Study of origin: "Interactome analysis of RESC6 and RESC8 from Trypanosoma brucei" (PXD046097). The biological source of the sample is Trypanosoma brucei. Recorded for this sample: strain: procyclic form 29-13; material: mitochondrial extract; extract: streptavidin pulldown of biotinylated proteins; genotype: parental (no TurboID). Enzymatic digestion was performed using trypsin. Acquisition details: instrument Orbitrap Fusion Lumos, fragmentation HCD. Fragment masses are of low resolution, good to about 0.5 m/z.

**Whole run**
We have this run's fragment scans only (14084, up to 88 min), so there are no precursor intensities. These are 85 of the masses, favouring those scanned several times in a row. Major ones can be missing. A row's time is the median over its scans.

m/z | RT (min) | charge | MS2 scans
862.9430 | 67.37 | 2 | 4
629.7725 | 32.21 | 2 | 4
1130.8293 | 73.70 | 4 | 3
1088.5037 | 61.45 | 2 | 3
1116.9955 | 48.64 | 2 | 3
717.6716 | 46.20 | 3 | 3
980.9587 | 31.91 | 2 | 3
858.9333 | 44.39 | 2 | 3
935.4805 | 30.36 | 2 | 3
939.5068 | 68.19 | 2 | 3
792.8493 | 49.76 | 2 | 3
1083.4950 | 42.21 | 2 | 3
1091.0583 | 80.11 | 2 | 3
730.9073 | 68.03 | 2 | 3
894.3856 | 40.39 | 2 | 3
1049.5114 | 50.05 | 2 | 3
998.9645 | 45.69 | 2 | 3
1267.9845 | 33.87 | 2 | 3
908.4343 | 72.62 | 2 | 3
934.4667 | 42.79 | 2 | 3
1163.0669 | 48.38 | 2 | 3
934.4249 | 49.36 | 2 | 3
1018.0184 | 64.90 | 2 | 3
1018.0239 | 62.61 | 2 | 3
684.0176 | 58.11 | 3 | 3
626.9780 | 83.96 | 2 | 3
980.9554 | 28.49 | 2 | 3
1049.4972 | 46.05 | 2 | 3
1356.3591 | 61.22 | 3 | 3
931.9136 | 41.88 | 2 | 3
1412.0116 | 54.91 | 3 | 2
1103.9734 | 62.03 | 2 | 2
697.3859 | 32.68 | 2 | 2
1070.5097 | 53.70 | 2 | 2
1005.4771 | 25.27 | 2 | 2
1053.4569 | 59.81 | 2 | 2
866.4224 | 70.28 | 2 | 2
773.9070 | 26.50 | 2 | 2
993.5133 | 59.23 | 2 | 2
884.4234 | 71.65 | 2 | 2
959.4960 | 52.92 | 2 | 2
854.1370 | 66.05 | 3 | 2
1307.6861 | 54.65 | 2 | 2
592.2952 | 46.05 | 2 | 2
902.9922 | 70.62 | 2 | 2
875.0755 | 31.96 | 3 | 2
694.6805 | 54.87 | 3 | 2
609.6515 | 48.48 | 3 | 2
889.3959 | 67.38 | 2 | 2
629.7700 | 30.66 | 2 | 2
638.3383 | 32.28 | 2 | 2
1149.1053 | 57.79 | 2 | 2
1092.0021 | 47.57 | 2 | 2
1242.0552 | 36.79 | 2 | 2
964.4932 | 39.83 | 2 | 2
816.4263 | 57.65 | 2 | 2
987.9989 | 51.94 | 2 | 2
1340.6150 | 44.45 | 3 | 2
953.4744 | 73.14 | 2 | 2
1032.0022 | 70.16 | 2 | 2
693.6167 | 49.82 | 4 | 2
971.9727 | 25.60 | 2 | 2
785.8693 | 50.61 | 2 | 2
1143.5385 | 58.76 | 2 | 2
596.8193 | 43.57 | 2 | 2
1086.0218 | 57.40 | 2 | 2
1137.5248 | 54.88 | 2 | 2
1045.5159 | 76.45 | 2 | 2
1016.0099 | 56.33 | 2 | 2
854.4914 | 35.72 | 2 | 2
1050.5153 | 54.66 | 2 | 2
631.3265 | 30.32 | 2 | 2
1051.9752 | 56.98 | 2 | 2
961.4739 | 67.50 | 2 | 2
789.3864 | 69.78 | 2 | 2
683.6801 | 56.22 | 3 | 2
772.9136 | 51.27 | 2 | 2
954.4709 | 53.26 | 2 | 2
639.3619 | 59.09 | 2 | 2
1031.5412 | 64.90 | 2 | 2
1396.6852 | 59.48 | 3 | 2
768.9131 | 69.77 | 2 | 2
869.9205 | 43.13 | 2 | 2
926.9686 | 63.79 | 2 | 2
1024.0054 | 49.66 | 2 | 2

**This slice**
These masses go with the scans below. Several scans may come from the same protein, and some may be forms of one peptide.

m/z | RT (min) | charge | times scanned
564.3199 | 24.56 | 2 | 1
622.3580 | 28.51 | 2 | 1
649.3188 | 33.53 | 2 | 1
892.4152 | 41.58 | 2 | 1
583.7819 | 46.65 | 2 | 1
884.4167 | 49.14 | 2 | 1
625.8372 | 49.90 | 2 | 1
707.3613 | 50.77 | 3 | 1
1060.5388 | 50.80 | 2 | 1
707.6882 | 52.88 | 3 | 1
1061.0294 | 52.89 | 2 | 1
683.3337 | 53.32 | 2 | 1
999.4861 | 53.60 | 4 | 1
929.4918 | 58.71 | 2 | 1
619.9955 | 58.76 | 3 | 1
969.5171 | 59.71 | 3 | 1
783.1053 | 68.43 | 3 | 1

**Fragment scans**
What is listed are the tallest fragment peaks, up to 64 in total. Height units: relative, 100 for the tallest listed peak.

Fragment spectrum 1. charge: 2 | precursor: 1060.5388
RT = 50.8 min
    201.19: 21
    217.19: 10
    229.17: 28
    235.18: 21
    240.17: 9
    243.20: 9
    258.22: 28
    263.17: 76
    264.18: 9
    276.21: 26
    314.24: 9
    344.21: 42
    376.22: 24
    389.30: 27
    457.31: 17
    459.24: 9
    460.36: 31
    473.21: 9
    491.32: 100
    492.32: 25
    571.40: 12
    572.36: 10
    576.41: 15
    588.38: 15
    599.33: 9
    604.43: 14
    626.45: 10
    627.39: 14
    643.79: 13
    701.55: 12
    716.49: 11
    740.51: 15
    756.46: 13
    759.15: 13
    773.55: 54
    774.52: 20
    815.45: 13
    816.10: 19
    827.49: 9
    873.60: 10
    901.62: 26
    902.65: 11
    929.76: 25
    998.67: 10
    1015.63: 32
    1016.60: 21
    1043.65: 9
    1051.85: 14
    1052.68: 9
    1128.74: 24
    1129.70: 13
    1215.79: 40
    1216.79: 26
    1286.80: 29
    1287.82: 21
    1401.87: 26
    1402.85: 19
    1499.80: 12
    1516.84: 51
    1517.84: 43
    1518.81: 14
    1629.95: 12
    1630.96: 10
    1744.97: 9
Likeliest peptide: FDLDIDDASLNKGQQALEK [secure, 99%]
Interpreted peaks: 235.18 = a2+; 258.22 = y2-H2O+; 263.17 = b2+; 276.21 = y2+; 376.22 = b3+; 389.30 = y3+; 460.36 = y4+; 473.21 = b4-H2O+; 491.32 = b4+; 492.32 = b4+ iso1; 571.40 = y5-NH3+; 576.41 = a5+; 588.38 = y5+; 604.43 = b5+; 701.55 = y13++; 716.49 = y6+; 756.46 = y7-NH3+; 759.15 = y14++; 773.55 = y7+; 774.52 = y7+ iso1; 815.45 = y15++; 901.62 = y8+; 902.65 = y8+ iso1; 929.76 = y17++; 1015.63 = y9+; 1016.60 = y9+ iso1; 1051.85 = prec-H2O++; 1128.74 = y10+; 1129.70 = y10+ iso1; 1215.79 = y11+; 1216.79 = y11+ iso1; 1286.80 = y12+; 1287.82 = y12+ iso1; 1401.87 = y13+; 1402.85 = y13+ iso1; 1499.80 = y14-NH3+; 1516.84 = y14+; 1517.84 = y14+ iso1; 1629.95 = y15+; 1630.96 = y15+ iso1; 1744.97 = y16+

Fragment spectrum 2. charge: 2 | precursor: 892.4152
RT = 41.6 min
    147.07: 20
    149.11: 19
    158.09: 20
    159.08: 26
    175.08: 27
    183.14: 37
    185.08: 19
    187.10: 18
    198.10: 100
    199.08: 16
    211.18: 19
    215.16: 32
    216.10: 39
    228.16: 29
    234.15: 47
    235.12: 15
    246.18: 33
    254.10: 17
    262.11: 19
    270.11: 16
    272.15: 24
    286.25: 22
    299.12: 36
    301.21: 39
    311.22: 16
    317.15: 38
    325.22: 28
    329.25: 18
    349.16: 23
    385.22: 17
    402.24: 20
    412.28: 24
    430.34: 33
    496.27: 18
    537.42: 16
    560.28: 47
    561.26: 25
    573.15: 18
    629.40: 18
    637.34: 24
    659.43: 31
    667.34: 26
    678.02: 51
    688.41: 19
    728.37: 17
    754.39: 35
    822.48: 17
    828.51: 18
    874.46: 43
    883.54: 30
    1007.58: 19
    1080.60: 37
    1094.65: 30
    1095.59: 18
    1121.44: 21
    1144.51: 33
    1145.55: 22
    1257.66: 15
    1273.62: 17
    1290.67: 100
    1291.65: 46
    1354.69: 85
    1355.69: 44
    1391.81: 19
Likeliest peptide: GSALTPINM(ox)ESGNFDSK [secure, 99%]
Interpreted peaks: 147.07 = y1+; 198.10 = b3-H2O+; 216.10 = b3+; 234.15 = y2+; 301.21 = a4+; 311.22 = b4-H2O+; 329.25 = b4+; 349.16 = y3+; 402.24 = a5+; 412.28 = b5-H2O+; 430.34 = b5+; 496.27 = y4+; 629.40 = y11++; 667.34 = y6+; 678.02 = y12++; 728.37 = y13++; 754.39 = y7+; 1144.51 = y10+; 1145.55 = y10+ iso1; 1257.66 = y11+; 1354.69 = y12+; 1355.69 = y12+ iso1

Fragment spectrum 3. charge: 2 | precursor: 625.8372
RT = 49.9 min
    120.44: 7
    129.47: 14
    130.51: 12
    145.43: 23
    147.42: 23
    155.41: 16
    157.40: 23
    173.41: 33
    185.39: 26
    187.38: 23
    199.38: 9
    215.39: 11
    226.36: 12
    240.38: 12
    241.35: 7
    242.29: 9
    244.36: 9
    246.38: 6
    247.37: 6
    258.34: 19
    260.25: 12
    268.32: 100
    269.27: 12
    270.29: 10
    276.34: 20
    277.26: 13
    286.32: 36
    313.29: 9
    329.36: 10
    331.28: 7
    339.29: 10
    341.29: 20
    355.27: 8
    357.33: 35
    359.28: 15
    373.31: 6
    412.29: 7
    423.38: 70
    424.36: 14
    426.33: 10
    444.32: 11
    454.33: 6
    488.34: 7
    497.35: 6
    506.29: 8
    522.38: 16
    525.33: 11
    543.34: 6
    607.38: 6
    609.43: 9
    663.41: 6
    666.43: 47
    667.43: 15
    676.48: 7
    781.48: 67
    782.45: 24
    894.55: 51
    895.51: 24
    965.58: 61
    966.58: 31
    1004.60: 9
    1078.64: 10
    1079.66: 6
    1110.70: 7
Likeliest peptide: ATIAIDGSVFEK [secure, 99%]
Interpreted peaks: 258.34 = a3+ or y2-H2O+; 268.32 = b3-H2O+; 276.34 = y2+; 286.32 = b3+; 329.36 = a4+; 339.29 = b4-H2O+; 357.33 = b4+; 423.38 = y3+; 424.36 = y3+ iso1; 522.38 = y4+; 609.43 = y5+; 666.43 = y6+; 667.43 = y6+ iso1; 781.48 = y7+; 782.45 = y7+ iso1; 894.55 = y8+; 895.51 = y8+ iso1; 965.58 = y9+; 966.58 = y9+ iso1; 1078.64 = y10+; 1079.66 = y10+ iso1

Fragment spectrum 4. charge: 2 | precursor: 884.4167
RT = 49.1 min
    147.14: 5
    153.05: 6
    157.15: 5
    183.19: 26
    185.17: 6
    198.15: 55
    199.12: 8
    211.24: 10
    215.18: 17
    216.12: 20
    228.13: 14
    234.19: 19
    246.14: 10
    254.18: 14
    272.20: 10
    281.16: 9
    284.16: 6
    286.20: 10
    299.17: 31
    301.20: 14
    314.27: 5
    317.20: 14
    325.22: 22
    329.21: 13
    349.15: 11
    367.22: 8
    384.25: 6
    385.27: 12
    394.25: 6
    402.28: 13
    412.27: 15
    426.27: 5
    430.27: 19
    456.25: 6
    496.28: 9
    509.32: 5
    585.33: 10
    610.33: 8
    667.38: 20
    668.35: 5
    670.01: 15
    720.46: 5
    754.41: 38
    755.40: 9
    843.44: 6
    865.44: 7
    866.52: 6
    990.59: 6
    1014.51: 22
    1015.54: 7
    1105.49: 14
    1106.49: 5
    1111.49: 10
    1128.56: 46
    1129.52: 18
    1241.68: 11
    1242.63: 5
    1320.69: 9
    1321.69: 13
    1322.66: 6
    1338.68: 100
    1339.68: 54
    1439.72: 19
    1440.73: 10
Against scan 2, this peptide measures about 16.00 Da lighter. Shared peaks include that scan's b4+, b5+, y1+, y2+, y3+, y4+, y6+ and y7+. Moved by the same mass, divided by the ion's charge: scan 2's y10+ to 1128.56, y11+ to 1241.68, y12+ to 1338.68, y12++ to 670.01, y13++ to 720.46.
Likeliest peptide: GSALTPINMESGNFDSK [secure, 99%]
Interpreted peaks: 147.14 = y1+; 198.15 = b3-H2O+; 216.12 = b3+; 234.19 = y2+; 301.20 = a4+; 329.21 = b4+; 349.15 = y3+; 402.28 = a5+; 412.27 = b5-H2O+; 430.27 = b5+; 496.28 = y4+; 509.32 = b6-H2O+; 610.33 = y5+; 667.38 = y6+; 668.35 = y6+ iso1; 670.01 = y12++; 720.46 = y13++; 754.41 = y7+; 755.40 = y7+ iso1; 865.44 = y8-H2O+; 1014.51 = y9+ or b10+; 1111.49 = y10-NH3+; 1128.56 = y10+; 1129.52 = y10+ iso1; 1241.68 = y11+; 1242.63 = y11+ iso1; 1320.69 = y12-H2O+; 1321.69 = y12-NH3+; 1322.66 = y12-NH3+ iso1; 1338.68 = y12+; 1339.68 = y12+ iso1; 1439.72 = y13+; 1440.73 = y13+ iso1

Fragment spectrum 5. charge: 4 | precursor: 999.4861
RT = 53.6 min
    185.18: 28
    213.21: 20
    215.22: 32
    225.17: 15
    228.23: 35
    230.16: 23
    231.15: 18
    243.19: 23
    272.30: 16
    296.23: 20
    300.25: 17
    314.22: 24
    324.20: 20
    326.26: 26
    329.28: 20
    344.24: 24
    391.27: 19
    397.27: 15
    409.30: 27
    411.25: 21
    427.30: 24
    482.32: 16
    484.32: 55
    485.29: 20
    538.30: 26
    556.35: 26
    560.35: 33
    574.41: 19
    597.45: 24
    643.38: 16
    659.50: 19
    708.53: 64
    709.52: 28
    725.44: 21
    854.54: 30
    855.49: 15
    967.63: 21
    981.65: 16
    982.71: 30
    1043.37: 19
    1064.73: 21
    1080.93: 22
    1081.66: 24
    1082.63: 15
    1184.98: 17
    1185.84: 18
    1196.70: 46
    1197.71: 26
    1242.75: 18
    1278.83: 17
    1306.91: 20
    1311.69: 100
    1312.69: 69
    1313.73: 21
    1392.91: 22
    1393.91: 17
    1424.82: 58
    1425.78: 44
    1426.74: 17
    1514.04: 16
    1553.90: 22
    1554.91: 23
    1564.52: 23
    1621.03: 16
Likeliest peptide: unknown

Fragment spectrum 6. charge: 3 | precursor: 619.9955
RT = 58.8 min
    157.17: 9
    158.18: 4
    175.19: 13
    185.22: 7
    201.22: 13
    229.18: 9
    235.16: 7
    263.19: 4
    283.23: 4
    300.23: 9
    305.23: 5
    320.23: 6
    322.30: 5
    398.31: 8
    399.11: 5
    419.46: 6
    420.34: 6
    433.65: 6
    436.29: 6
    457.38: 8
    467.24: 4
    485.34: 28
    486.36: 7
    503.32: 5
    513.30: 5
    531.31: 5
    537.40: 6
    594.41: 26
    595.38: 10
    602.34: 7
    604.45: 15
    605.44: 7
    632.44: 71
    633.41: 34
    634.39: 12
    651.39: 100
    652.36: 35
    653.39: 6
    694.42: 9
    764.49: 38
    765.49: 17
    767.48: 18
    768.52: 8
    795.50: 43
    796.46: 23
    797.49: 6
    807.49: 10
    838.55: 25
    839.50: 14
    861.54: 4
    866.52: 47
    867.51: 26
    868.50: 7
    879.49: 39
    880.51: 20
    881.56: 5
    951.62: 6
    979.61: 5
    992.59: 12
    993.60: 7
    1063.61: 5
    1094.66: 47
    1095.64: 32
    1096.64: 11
Likeliest peptide: RATGVFYALDLGGTNFR [secure, 99%]
Interpreted peaks: 157.17 = y1-H2O+; 175.19 = y1+; 305.23 = y2-NH3+; 322.30 = y2+; 398.31 = b7++; 436.29 = y3+; 457.38 = a5+; 485.34 = b5+; 486.36 = b5+ iso1; 537.40 = y4+; 594.41 = y5+; 595.38 = y5+ iso1; 604.45 = b11++ or a6+; 632.44 = b6+; 633.41 = b6+ iso1; 651.39 = y6+; 652.36 = y6+ iso1; 764.49 = y7+; 767.48 = a7+; 795.50 = b7+; 796.46 = b7+ iso1; 866.52 = b8+; 867.51 = b8+ iso1; 879.49 = y8+; 880.51 = y8+ iso1; 979.61 = b9+; 992.59 = y9+; 993.60 = y9+ iso1; 1063.61 = y10+; 1094.66 = b10+; 1095.64 = b10+ iso1

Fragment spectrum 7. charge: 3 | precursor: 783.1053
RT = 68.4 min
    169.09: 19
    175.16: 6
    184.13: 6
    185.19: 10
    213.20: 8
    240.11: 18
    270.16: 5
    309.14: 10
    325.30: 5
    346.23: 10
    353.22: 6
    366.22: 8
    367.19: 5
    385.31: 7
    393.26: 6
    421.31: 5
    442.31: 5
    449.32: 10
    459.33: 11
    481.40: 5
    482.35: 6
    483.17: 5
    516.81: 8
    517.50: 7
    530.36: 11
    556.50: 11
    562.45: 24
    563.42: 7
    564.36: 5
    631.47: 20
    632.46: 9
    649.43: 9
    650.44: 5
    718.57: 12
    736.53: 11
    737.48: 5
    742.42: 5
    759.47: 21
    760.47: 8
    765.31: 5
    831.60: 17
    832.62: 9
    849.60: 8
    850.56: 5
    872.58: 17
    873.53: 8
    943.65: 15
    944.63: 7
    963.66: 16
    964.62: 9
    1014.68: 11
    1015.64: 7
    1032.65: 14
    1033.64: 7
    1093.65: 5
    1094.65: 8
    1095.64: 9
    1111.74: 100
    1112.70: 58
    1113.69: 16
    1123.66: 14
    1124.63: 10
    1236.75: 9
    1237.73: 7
Likeliest peptide: VIVHLSSINC(cam)LPAALQTALGNR [secure, 99%]
Interpreted peaks: 175.16 = y1+; 185.19 = a2+; 213.20 = b2+; 325.30 = b6++; 346.23 = y3+; 442.31 = y4-NH3+; 449.32 = b4+; 459.33 = y4+; 482.35 = b9++; 530.36 = y5+; 556.50 = y11++; 562.45 = b5+; 563.42 = b5+ iso1; 631.47 = y6+; 632.46 = y6+ iso1; 649.43 = b6+; 650.44 = b6+ iso1; 718.57 = b7-H2O+; 736.53 = b7+; 737.48 = b7+ iso1; 742.42 = y7-NH3+; 759.47 = y7+; 760.47 = y7+ iso1; 831.60 = b8-H2O+; 832.62 = b8-H2O+ iso1; 849.60 = b8+; 850.56 = b8+ iso1; 872.58 = y8+; 873.53 = y8+ iso1; 943.65 = y9+; 944.63 = y9+ iso1; 963.66 = b9+; 964.62 = b9+ iso1; 1014.68 = y10+; 1015.64 = y10+ iso1; 1093.65 = y11-H2O+; 1094.65 = y11-NH3+; 1095.64 = a10+; 1111.74 = y11+; 1112.70 = y11+ iso1; 1123.66 = b10+; 1236.75 = b11+; 1237.73 = b11+ iso1

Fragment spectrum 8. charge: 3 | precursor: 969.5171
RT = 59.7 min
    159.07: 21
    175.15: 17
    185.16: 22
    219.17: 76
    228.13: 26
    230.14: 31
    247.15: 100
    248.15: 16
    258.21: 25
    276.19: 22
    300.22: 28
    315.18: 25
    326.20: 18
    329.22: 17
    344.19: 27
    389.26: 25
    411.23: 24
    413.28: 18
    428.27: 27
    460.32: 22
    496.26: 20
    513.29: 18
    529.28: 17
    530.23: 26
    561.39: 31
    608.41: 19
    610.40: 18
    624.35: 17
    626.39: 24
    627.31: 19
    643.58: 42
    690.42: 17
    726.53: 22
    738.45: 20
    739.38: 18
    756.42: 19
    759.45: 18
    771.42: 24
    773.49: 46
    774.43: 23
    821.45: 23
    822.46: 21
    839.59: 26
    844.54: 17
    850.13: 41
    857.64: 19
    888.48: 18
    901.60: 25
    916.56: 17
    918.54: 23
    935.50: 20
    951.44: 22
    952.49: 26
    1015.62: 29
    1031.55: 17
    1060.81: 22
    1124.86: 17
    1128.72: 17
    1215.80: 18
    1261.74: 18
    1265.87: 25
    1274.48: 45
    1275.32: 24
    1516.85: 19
Relative to scan 1, the neutral mass is about 786.47 Da heavier. Recurring here: scan 1's y3+, y4+, y7+, y8+, y9+, y10+, y11+ and y14+.
Likeliest peptide: FVLPTTKFDLDIDDASLNKGQQALEK [secure, 99%]
Interpreted peaks: 219.17 = a2+; 247.15 = b2+; 258.21 = y2-H2O+; 276.19 = y2+; 389.26 = y3+; 460.32 = y4+; 608.41 = y11++; 756.42 = y7-NH3+; 773.49 = y7+; 774.43 = y7+ iso1; 850.13 = y23+++; 901.60 = y8+; 916.56 = b8-H2O+; 1015.62 = y9+; 1031.55 = b9-H2O+; 1060.81 = y19++; 1124.86 = y20++; 1128.72 = y10+; 1215.80 = y11+; 1274.48 = y23++; 1516.85 = y14+

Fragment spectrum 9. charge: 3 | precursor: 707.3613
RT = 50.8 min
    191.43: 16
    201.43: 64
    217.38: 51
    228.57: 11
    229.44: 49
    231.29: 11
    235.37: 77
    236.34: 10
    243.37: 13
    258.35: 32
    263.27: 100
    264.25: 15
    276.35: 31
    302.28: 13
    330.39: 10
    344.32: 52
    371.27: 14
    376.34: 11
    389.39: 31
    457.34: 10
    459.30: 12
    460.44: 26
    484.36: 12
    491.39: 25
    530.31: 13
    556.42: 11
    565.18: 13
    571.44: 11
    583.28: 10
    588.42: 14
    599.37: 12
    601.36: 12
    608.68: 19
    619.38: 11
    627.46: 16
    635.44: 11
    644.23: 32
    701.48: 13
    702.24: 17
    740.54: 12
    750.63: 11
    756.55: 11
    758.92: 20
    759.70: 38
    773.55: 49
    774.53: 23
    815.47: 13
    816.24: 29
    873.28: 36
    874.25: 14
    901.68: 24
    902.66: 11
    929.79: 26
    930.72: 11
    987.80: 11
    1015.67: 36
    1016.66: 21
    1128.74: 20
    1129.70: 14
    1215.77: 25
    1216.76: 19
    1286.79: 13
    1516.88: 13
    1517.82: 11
Same neutral mass as scan 1, at another charge and at about the same time. Shared peaks include that scan's y8+, y9+, y10+, y11+, y12+, y14+, y15++ and y17++.
Likeliest peptide: FDLDIDDASLNKGQQALEK [secure, 99%]
Interpreted peaks: 235.37 = a2+; 263.27 = b2+; 276.35 = y2+; 376.34 = b3+; 389.39 = y3+; 460.44 = y4+; 491.39 = b4+; 565.18 = y10++; 571.44 = y5-NH3+; 588.42 = y5+; 608.68 = y11++; 644.23 = y12++; 756.55 = y7-NH3+; 773.55 = y7+; 774.53 = y7+ iso1; 815.47 = y15++; 873.28 = y16++; 901.68 = y8+; 902.66 = y8+ iso1; 929.79 = y17++; 987.80 = b18++; 1015.67 = y9+; 1016.66 = y9+ iso1; 1128.74 = y10+; 1129.70 = y10+ iso1; 1215.77 = y11+; 1216.76 = y11+ iso1; 1286.79 = y12+; 1516.88 = y14+; 1517.82 = y14+ iso1

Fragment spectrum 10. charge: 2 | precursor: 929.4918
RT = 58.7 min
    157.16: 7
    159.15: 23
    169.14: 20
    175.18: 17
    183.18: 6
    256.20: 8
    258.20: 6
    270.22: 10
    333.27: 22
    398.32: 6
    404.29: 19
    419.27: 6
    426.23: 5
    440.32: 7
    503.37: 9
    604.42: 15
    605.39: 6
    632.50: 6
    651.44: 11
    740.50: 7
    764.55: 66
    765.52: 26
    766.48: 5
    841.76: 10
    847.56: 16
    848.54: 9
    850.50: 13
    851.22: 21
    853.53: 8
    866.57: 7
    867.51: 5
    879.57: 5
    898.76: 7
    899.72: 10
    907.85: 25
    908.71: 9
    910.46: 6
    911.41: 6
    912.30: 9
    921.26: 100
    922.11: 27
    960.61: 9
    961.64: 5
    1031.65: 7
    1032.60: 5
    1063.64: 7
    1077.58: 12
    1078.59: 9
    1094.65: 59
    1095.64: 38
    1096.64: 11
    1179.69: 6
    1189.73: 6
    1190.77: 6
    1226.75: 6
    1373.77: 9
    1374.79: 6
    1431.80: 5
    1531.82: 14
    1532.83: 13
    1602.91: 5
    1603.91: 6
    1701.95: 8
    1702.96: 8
The same neutral mass as scan 6, in a different charge state and at about the same time. Shared peaks include scan 6's b6+, b8+, b10+, y1+, y6+, y7+, y8+ and y10+.
Likeliest peptide: RATGVFYALDLGGTNFR [secure, 99%]
Interpreted peaks: 157.16 = y1-H2O+; 175.18 = y1+; 419.27 = y3-NH3+; 440.32 = y8++; 604.42 = a6+ or b11++; 632.50 = b6+; 651.44 = y6+; 764.55 = y7+; 765.52 = y7+ iso1; 866.57 = b8+; 879.57 = y8+; 1063.64 = y10+; 1077.58 = b10-NH3+; 1078.59 = b10-NH3+ iso1; 1094.65 = b10+; 1095.64 = b10+ iso1; 1179.69 = a11+; 1189.73 = b11-H2O+; 1226.75 = y11+; 1373.77 = y12+; 1374.79 = y12+ iso1; 1701.95 = y16+; 1702.96 = y16+ iso1

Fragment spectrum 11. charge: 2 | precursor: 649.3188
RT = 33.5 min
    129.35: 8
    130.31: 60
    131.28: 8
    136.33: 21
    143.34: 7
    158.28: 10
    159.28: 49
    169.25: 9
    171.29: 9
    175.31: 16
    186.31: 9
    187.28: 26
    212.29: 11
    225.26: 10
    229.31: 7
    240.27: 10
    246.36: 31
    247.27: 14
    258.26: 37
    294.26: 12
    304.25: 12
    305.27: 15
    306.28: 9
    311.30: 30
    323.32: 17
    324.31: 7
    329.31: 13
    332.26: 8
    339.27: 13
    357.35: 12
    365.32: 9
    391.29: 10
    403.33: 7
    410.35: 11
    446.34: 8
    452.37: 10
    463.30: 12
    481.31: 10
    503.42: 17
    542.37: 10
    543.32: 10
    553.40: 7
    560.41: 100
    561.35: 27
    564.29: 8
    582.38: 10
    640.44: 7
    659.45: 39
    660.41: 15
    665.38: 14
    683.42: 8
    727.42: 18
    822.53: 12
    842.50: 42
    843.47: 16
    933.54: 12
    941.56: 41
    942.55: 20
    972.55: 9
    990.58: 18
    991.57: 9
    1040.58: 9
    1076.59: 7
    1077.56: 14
Likeliest peptide: EGAVVDSSTSAFK [secure, 99%]
Interpreted peaks: 159.28 = a2+; 187.28 = b2+; 240.27 = b3-H2O+; 258.26 = b3+; 294.26 = y2+; 329.31 = a4+; 339.27 = b4-H2O+; 357.35 = b4+; 365.32 = y3+; 452.37 = y4+; 727.42 = y7+; 842.50 = y8+; 843.47 = y8+ iso1; 933.54 = b10+; 941.56 = y9+; 942.55 = y9+ iso1; 1040.58 = y10+

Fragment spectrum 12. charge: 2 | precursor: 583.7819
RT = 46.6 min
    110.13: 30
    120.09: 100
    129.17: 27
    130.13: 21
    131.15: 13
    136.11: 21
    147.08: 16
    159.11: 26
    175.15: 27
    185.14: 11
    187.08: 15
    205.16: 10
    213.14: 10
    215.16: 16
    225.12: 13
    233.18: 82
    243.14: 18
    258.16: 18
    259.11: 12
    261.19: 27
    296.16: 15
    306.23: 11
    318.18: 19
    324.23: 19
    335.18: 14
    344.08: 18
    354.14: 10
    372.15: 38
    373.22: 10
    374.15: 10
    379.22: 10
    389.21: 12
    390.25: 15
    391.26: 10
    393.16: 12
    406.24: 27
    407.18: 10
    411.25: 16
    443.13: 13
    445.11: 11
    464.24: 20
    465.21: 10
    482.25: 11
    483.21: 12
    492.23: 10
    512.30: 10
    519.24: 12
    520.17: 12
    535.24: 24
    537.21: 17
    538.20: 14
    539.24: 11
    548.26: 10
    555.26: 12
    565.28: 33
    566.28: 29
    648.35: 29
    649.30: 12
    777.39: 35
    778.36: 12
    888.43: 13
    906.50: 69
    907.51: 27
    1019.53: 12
Likeliest peptide: FLEELEAC(cam)R [secure, 99%]
Interpreted peaks: 175.15 = y1+; 233.18 = a2+; 243.14 = b2-H2O+; 261.19 = b2+; 318.18 = y2-NH3+; 335.18 = y2+; 372.15 = b3-H2O+; 373.22 = b3-H2O+ iso1; 389.21 = y3-NH3+ or y6++; 390.25 = b3+; 406.24 = y3+; 407.18 = y3+ iso1; 519.24 = b4+; 535.24 = y4+; 648.35 = y5+; 649.30 = y5+ iso1; 777.39 = y6+; 778.36 = y6+ iso1; 888.43 = y7-H2O+; 906.50 = y7+; 907.51 = y7+ iso1; 1019.53 = y8+

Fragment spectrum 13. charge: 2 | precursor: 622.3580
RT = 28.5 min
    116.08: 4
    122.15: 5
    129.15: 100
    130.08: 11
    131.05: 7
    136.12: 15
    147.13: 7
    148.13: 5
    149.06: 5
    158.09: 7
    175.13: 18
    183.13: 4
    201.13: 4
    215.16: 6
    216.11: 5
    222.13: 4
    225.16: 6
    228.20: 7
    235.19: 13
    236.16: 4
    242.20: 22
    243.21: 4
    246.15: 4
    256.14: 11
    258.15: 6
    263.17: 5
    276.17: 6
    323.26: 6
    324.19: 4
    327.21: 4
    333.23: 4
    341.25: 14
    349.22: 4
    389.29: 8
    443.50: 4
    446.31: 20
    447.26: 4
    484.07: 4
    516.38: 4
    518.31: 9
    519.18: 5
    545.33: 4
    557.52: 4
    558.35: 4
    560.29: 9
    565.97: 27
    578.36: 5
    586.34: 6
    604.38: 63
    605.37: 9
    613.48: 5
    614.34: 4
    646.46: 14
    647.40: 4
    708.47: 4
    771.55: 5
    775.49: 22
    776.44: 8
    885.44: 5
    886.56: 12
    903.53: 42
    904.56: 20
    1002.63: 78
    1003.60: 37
Likeliest peptide: IKNLEQELTR [secure, 99%]
Interpreted peaks: 158.09 = y1-NH3+; 175.13 = y1+; 225.16 = b2-NH3+; 242.20 = b2+; 258.15 = y2-H2O+; 276.17 = y2+; 389.29 = y3+; 518.31 = y4+; 565.97 = y9++; 613.48 = prec-H2O++; 646.46 = y5+; 647.40 = y5+ iso1; 708.47 = b6-H2O+; 775.49 = y6+; 776.44 = y6+ iso1; 1002.63 = y8+; 1003.60 = y8+ iso1

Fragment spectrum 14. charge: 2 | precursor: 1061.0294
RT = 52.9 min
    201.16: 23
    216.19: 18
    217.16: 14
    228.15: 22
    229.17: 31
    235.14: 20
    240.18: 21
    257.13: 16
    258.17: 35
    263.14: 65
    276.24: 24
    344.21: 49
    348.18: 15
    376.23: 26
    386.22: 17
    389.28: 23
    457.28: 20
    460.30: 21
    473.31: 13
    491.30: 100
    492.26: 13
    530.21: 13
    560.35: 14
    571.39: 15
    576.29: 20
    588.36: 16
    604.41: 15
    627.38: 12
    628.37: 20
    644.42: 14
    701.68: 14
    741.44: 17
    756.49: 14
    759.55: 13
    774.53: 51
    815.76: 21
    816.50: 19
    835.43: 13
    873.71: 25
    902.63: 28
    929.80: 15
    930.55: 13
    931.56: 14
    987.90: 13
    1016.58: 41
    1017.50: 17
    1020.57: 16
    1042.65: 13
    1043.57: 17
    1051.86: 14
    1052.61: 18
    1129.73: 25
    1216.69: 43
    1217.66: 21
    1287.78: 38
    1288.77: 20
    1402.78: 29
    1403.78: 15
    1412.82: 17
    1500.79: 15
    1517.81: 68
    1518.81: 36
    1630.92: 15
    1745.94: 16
Against scan 1, the neutral mass is about 0.98 Da heavier. The peaks in common include scan 1's b3+, b4+, b5+, y2+, y3+, y4+, y5+ and y14++.
Likeliest peptide: FDLDIDDASLNKGQ(deam)QALEK [probable, 85%]; FDLDIDDASLNKGQQ(deam)ALEK [outside chance, 10%]
The fragments leave the site open.
Interpreted peaks for the leading candidate: 235.14 = a2+; 258.17 = y2-H2O+; 263.14 = b2+; 276.24 = y2+; 348.18 = a3+; 376.23 = b3+; 389.28 = y3+; 460.30 = y4+; 473.31 = b4-H2O+; 491.30 = b4+; 492.26 = b4+ iso1; 571.39 = y5-NH3+; 576.29 = a5+; 588.36 = y5+; 604.41 = b5+; 644.42 = y12++; 756.49 = y7-H2O+; 759.55 = y14++; 774.53 = y7+; 873.71 = y16++; 902.63 = y8+; 1016.58 = y9+; 1017.50 = y9+ iso1; 1129.73 = y10+; 1216.69 = y11+; 1217.66 = y11+ iso1; 1287.78 = y12+; 1288.77 = y12+ iso1; 1402.78 = y13+; 1403.78 = y13+ iso1; 1500.79 = y14-NH3+; 1517.81 = y14+; 1518.81 = y14+ iso1; 1630.92 = y15+; 1745.94 = y16+

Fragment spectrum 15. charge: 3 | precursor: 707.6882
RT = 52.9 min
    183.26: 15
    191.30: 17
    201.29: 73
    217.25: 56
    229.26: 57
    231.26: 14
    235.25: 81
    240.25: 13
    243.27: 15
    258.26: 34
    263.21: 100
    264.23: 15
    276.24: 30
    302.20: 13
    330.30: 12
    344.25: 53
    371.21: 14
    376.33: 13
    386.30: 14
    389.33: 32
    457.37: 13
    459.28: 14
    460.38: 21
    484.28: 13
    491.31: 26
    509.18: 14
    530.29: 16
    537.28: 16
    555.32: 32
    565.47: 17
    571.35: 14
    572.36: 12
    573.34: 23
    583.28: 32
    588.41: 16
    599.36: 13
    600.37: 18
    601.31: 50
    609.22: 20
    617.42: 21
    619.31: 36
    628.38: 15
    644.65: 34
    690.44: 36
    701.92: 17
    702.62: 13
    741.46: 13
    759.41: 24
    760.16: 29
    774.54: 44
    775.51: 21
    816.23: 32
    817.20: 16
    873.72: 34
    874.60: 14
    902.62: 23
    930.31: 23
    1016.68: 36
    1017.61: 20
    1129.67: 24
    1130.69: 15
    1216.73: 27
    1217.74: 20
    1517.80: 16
The same neutral mass as scan 14, in a different charge state and at about the same time. The peaks in common include that scan's y8+, y9+, y10+, y11+, y12++, y14+, y14++ and y16++.
Likeliest peptide: FDLDIDDASLNKGQ(deam)QALEK [probable, 85%]; FDLDIDDASLNKGQQ(deam)ALEK [outside chance, 10%]
The fragments leave the site open.
Interpreted peaks for the leading candidate: 235.25 = a2+; 258.26 = y2-H2O+; 263.21 = b2+; 276.24 = y2+; 376.33 = b3+; 389.33 = y3+; 460.38 = y4+; 491.31 = b4+; 509.18 = y9++; 565.47 = y10++; 571.35 = y5-NH3+; 588.41 = y5+; 601.31 = b11-H2O++; 609.22 = y11++; 644.65 = y12++; 759.41 = y14++; 774.54 = y7+; 775.51 = y7+ iso1; 816.23 = y15++; 873.72 = y16++; 902.62 = y8+; 930.31 = y17++; 1016.68 = y9+; 1017.61 = y9+ iso1; 1129.67 = y10+; 1130.69 = y10+ iso1; 1216.73 = y11+; 1217.74 = y11+ iso1; 1517.80 = y14+

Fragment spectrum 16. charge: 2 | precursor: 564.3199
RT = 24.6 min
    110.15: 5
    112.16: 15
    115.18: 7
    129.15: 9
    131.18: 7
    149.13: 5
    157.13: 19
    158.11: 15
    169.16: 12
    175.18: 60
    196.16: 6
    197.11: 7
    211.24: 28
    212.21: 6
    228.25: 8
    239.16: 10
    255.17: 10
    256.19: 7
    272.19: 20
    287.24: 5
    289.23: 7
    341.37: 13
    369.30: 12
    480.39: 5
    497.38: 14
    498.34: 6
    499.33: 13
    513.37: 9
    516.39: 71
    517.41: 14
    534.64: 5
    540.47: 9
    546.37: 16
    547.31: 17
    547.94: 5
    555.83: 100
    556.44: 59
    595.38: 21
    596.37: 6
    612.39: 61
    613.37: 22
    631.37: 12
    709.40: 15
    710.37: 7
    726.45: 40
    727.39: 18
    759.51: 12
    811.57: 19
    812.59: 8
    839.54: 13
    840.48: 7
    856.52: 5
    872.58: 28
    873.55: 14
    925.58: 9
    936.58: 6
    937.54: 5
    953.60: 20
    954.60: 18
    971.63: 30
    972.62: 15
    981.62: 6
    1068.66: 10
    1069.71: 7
Likeliest peptide: RVLQDNINR [secure, 99%]
Interpreted peaks: 129.15 = a1+; 157.13 = y1-H2O+; 175.18 = y1+; 228.25 = a2+; 239.16 = b2-NH3+; 272.19 = y2-NH3+; 289.23 = y2+; 341.37 = a3+; 369.30 = b3+; 480.39 = b4-NH3+; 497.38 = b4+; 499.33 = y4-NH3+; 516.39 = y4+; 517.41 = y4+ iso1; 595.38 = b5-NH3+; 596.37 = b5-NH3+ iso1; 612.39 = b5+; 631.37 = y5+; 709.40 = b6-NH3+; 710.37 = b6-NH3+ iso1; 726.45 = b6+; 727.39 = b6+ iso1; 759.51 = y6+; 811.57 = a7+; 839.54 = b7+; 840.48 = b7+ iso1; 872.58 = y7+; 873.55 = y7+ iso1; 925.58 = a8+; 936.58 = b8-NH3+; 953.60 = b8+; 971.63 = y8+; 972.62 = y8+ iso1

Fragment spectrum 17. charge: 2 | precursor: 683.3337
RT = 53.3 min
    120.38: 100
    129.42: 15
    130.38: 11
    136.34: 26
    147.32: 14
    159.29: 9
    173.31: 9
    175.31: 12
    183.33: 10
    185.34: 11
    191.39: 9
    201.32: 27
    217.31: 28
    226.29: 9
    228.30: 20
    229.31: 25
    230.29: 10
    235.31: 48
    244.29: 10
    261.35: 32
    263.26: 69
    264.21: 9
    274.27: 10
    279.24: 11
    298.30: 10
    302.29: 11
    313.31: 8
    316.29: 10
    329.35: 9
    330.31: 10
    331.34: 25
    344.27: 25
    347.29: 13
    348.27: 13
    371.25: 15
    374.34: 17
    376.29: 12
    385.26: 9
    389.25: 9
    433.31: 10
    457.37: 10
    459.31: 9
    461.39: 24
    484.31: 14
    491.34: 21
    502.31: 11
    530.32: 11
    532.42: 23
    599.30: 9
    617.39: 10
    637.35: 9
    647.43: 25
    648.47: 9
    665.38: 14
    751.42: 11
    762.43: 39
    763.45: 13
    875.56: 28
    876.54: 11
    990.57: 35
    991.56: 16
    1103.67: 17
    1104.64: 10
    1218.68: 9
Compared with scan 9, the neutral mass is about 754.41 Da lighter. The peaks in common include that scan's b2+, b3+ and b4+. Moved by the same mass: scan 9's y8+ to 147.32 (y1+ here), y9+ to 261.35 (y2+ here), y10+ to 374.34 (y3+ here), y11+ to 461.39 (y4+ here), y12+ to 532.42 (y5+ here).
Likeliest peptide: FDLDIDDASLNK [secure, 99%]
Interpreted peaks: 147.32 = y1+; 235.31 = a2+; 261.35 = y2+; 263.26 = b2+; 348.27 = a3+; 374.34 = y3+; 376.29 = b3+; 461.39 = y4+; 491.34 = b4+; 532.42 = y5+; 647.43 = y6+; 648.47 = y6+ iso1; 762.43 = y7+; 763.45 = y7+ iso1; 875.56 = y8+; 876.54 = y8+ iso1; 990.57 = y9+; 991.56 = y9+ iso1; 1103.67 = y10+; 1104.64 = y10+ iso1; 1218.68 = y11+

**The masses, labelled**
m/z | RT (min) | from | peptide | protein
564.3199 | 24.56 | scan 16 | RVLQDNINR | Phosphotransferase (Q38C41)
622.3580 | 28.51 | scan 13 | IKNLEQELTR | Uncharacterized protein (Q38C95)
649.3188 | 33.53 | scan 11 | EGAVVDSSTSAFK | Phosphotransferase (Q38C41)
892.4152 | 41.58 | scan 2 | GSALTPINM(ox)ESGNFDSK | a variant or close relative of Phosphotransferase (Q38C41)
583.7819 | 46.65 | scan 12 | FLEELEAC(cam)R | Uncharacterized protein (Q38C95)
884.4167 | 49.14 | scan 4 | GSALTPINMESGNFDSK | a variant or close relative of Phosphotransferase (Q38C41)
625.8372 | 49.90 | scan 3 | ATIAIDGSVFEK | Phosphotransferase (Q38C41)
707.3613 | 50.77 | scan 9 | FDLDIDDASLNKGQQALEK | Phosphotransferase (Q38C41)
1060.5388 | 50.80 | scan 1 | FDLDIDDASLNKGQQALEK | Phosphotransferase (Q38C41)
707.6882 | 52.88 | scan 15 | FDLDIDDASLNKGQ(deam)QALEK (site uncertain) | Phosphotransferase (Q38C41)
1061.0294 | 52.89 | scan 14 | FDLDIDDASLNKGQ(deam)QALEK (site uncertain) | Phosphotransferase (Q38C41)
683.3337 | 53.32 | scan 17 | FDLDIDDASLNK | Phosphotransferase (Q38C41)
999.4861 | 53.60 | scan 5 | no label | -
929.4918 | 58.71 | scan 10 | RATGVFYALDLGGTNFR | Phosphotransferase (Q38C41)
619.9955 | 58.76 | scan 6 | RATGVFYALDLGGTNFR | Phosphotransferase (Q38C41)
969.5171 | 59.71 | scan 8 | FVLPTTKFDLDIDDASLNKGQQALEK | Phosphotransferase (Q38C41)
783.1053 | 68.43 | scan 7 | VIVHLSSINC(cam)LPAALQTALGNR | Phosphotransferase (Q38C41)

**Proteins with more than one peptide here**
- Scans 1, 2, 3, 4, 6, 7, 8, 9, 10, 11, 14, 15, 16 and 17: 9 peptides of Phosphotransferase (Tb10.70.5800, Q38C41) or of its close relatives.
- Scans 12 and 13: 2 peptides of Uncharacterized protein (Tb10.70.6570, Q38C95). These scans cover residues 327-336 and 510-518 of its 2872 residues.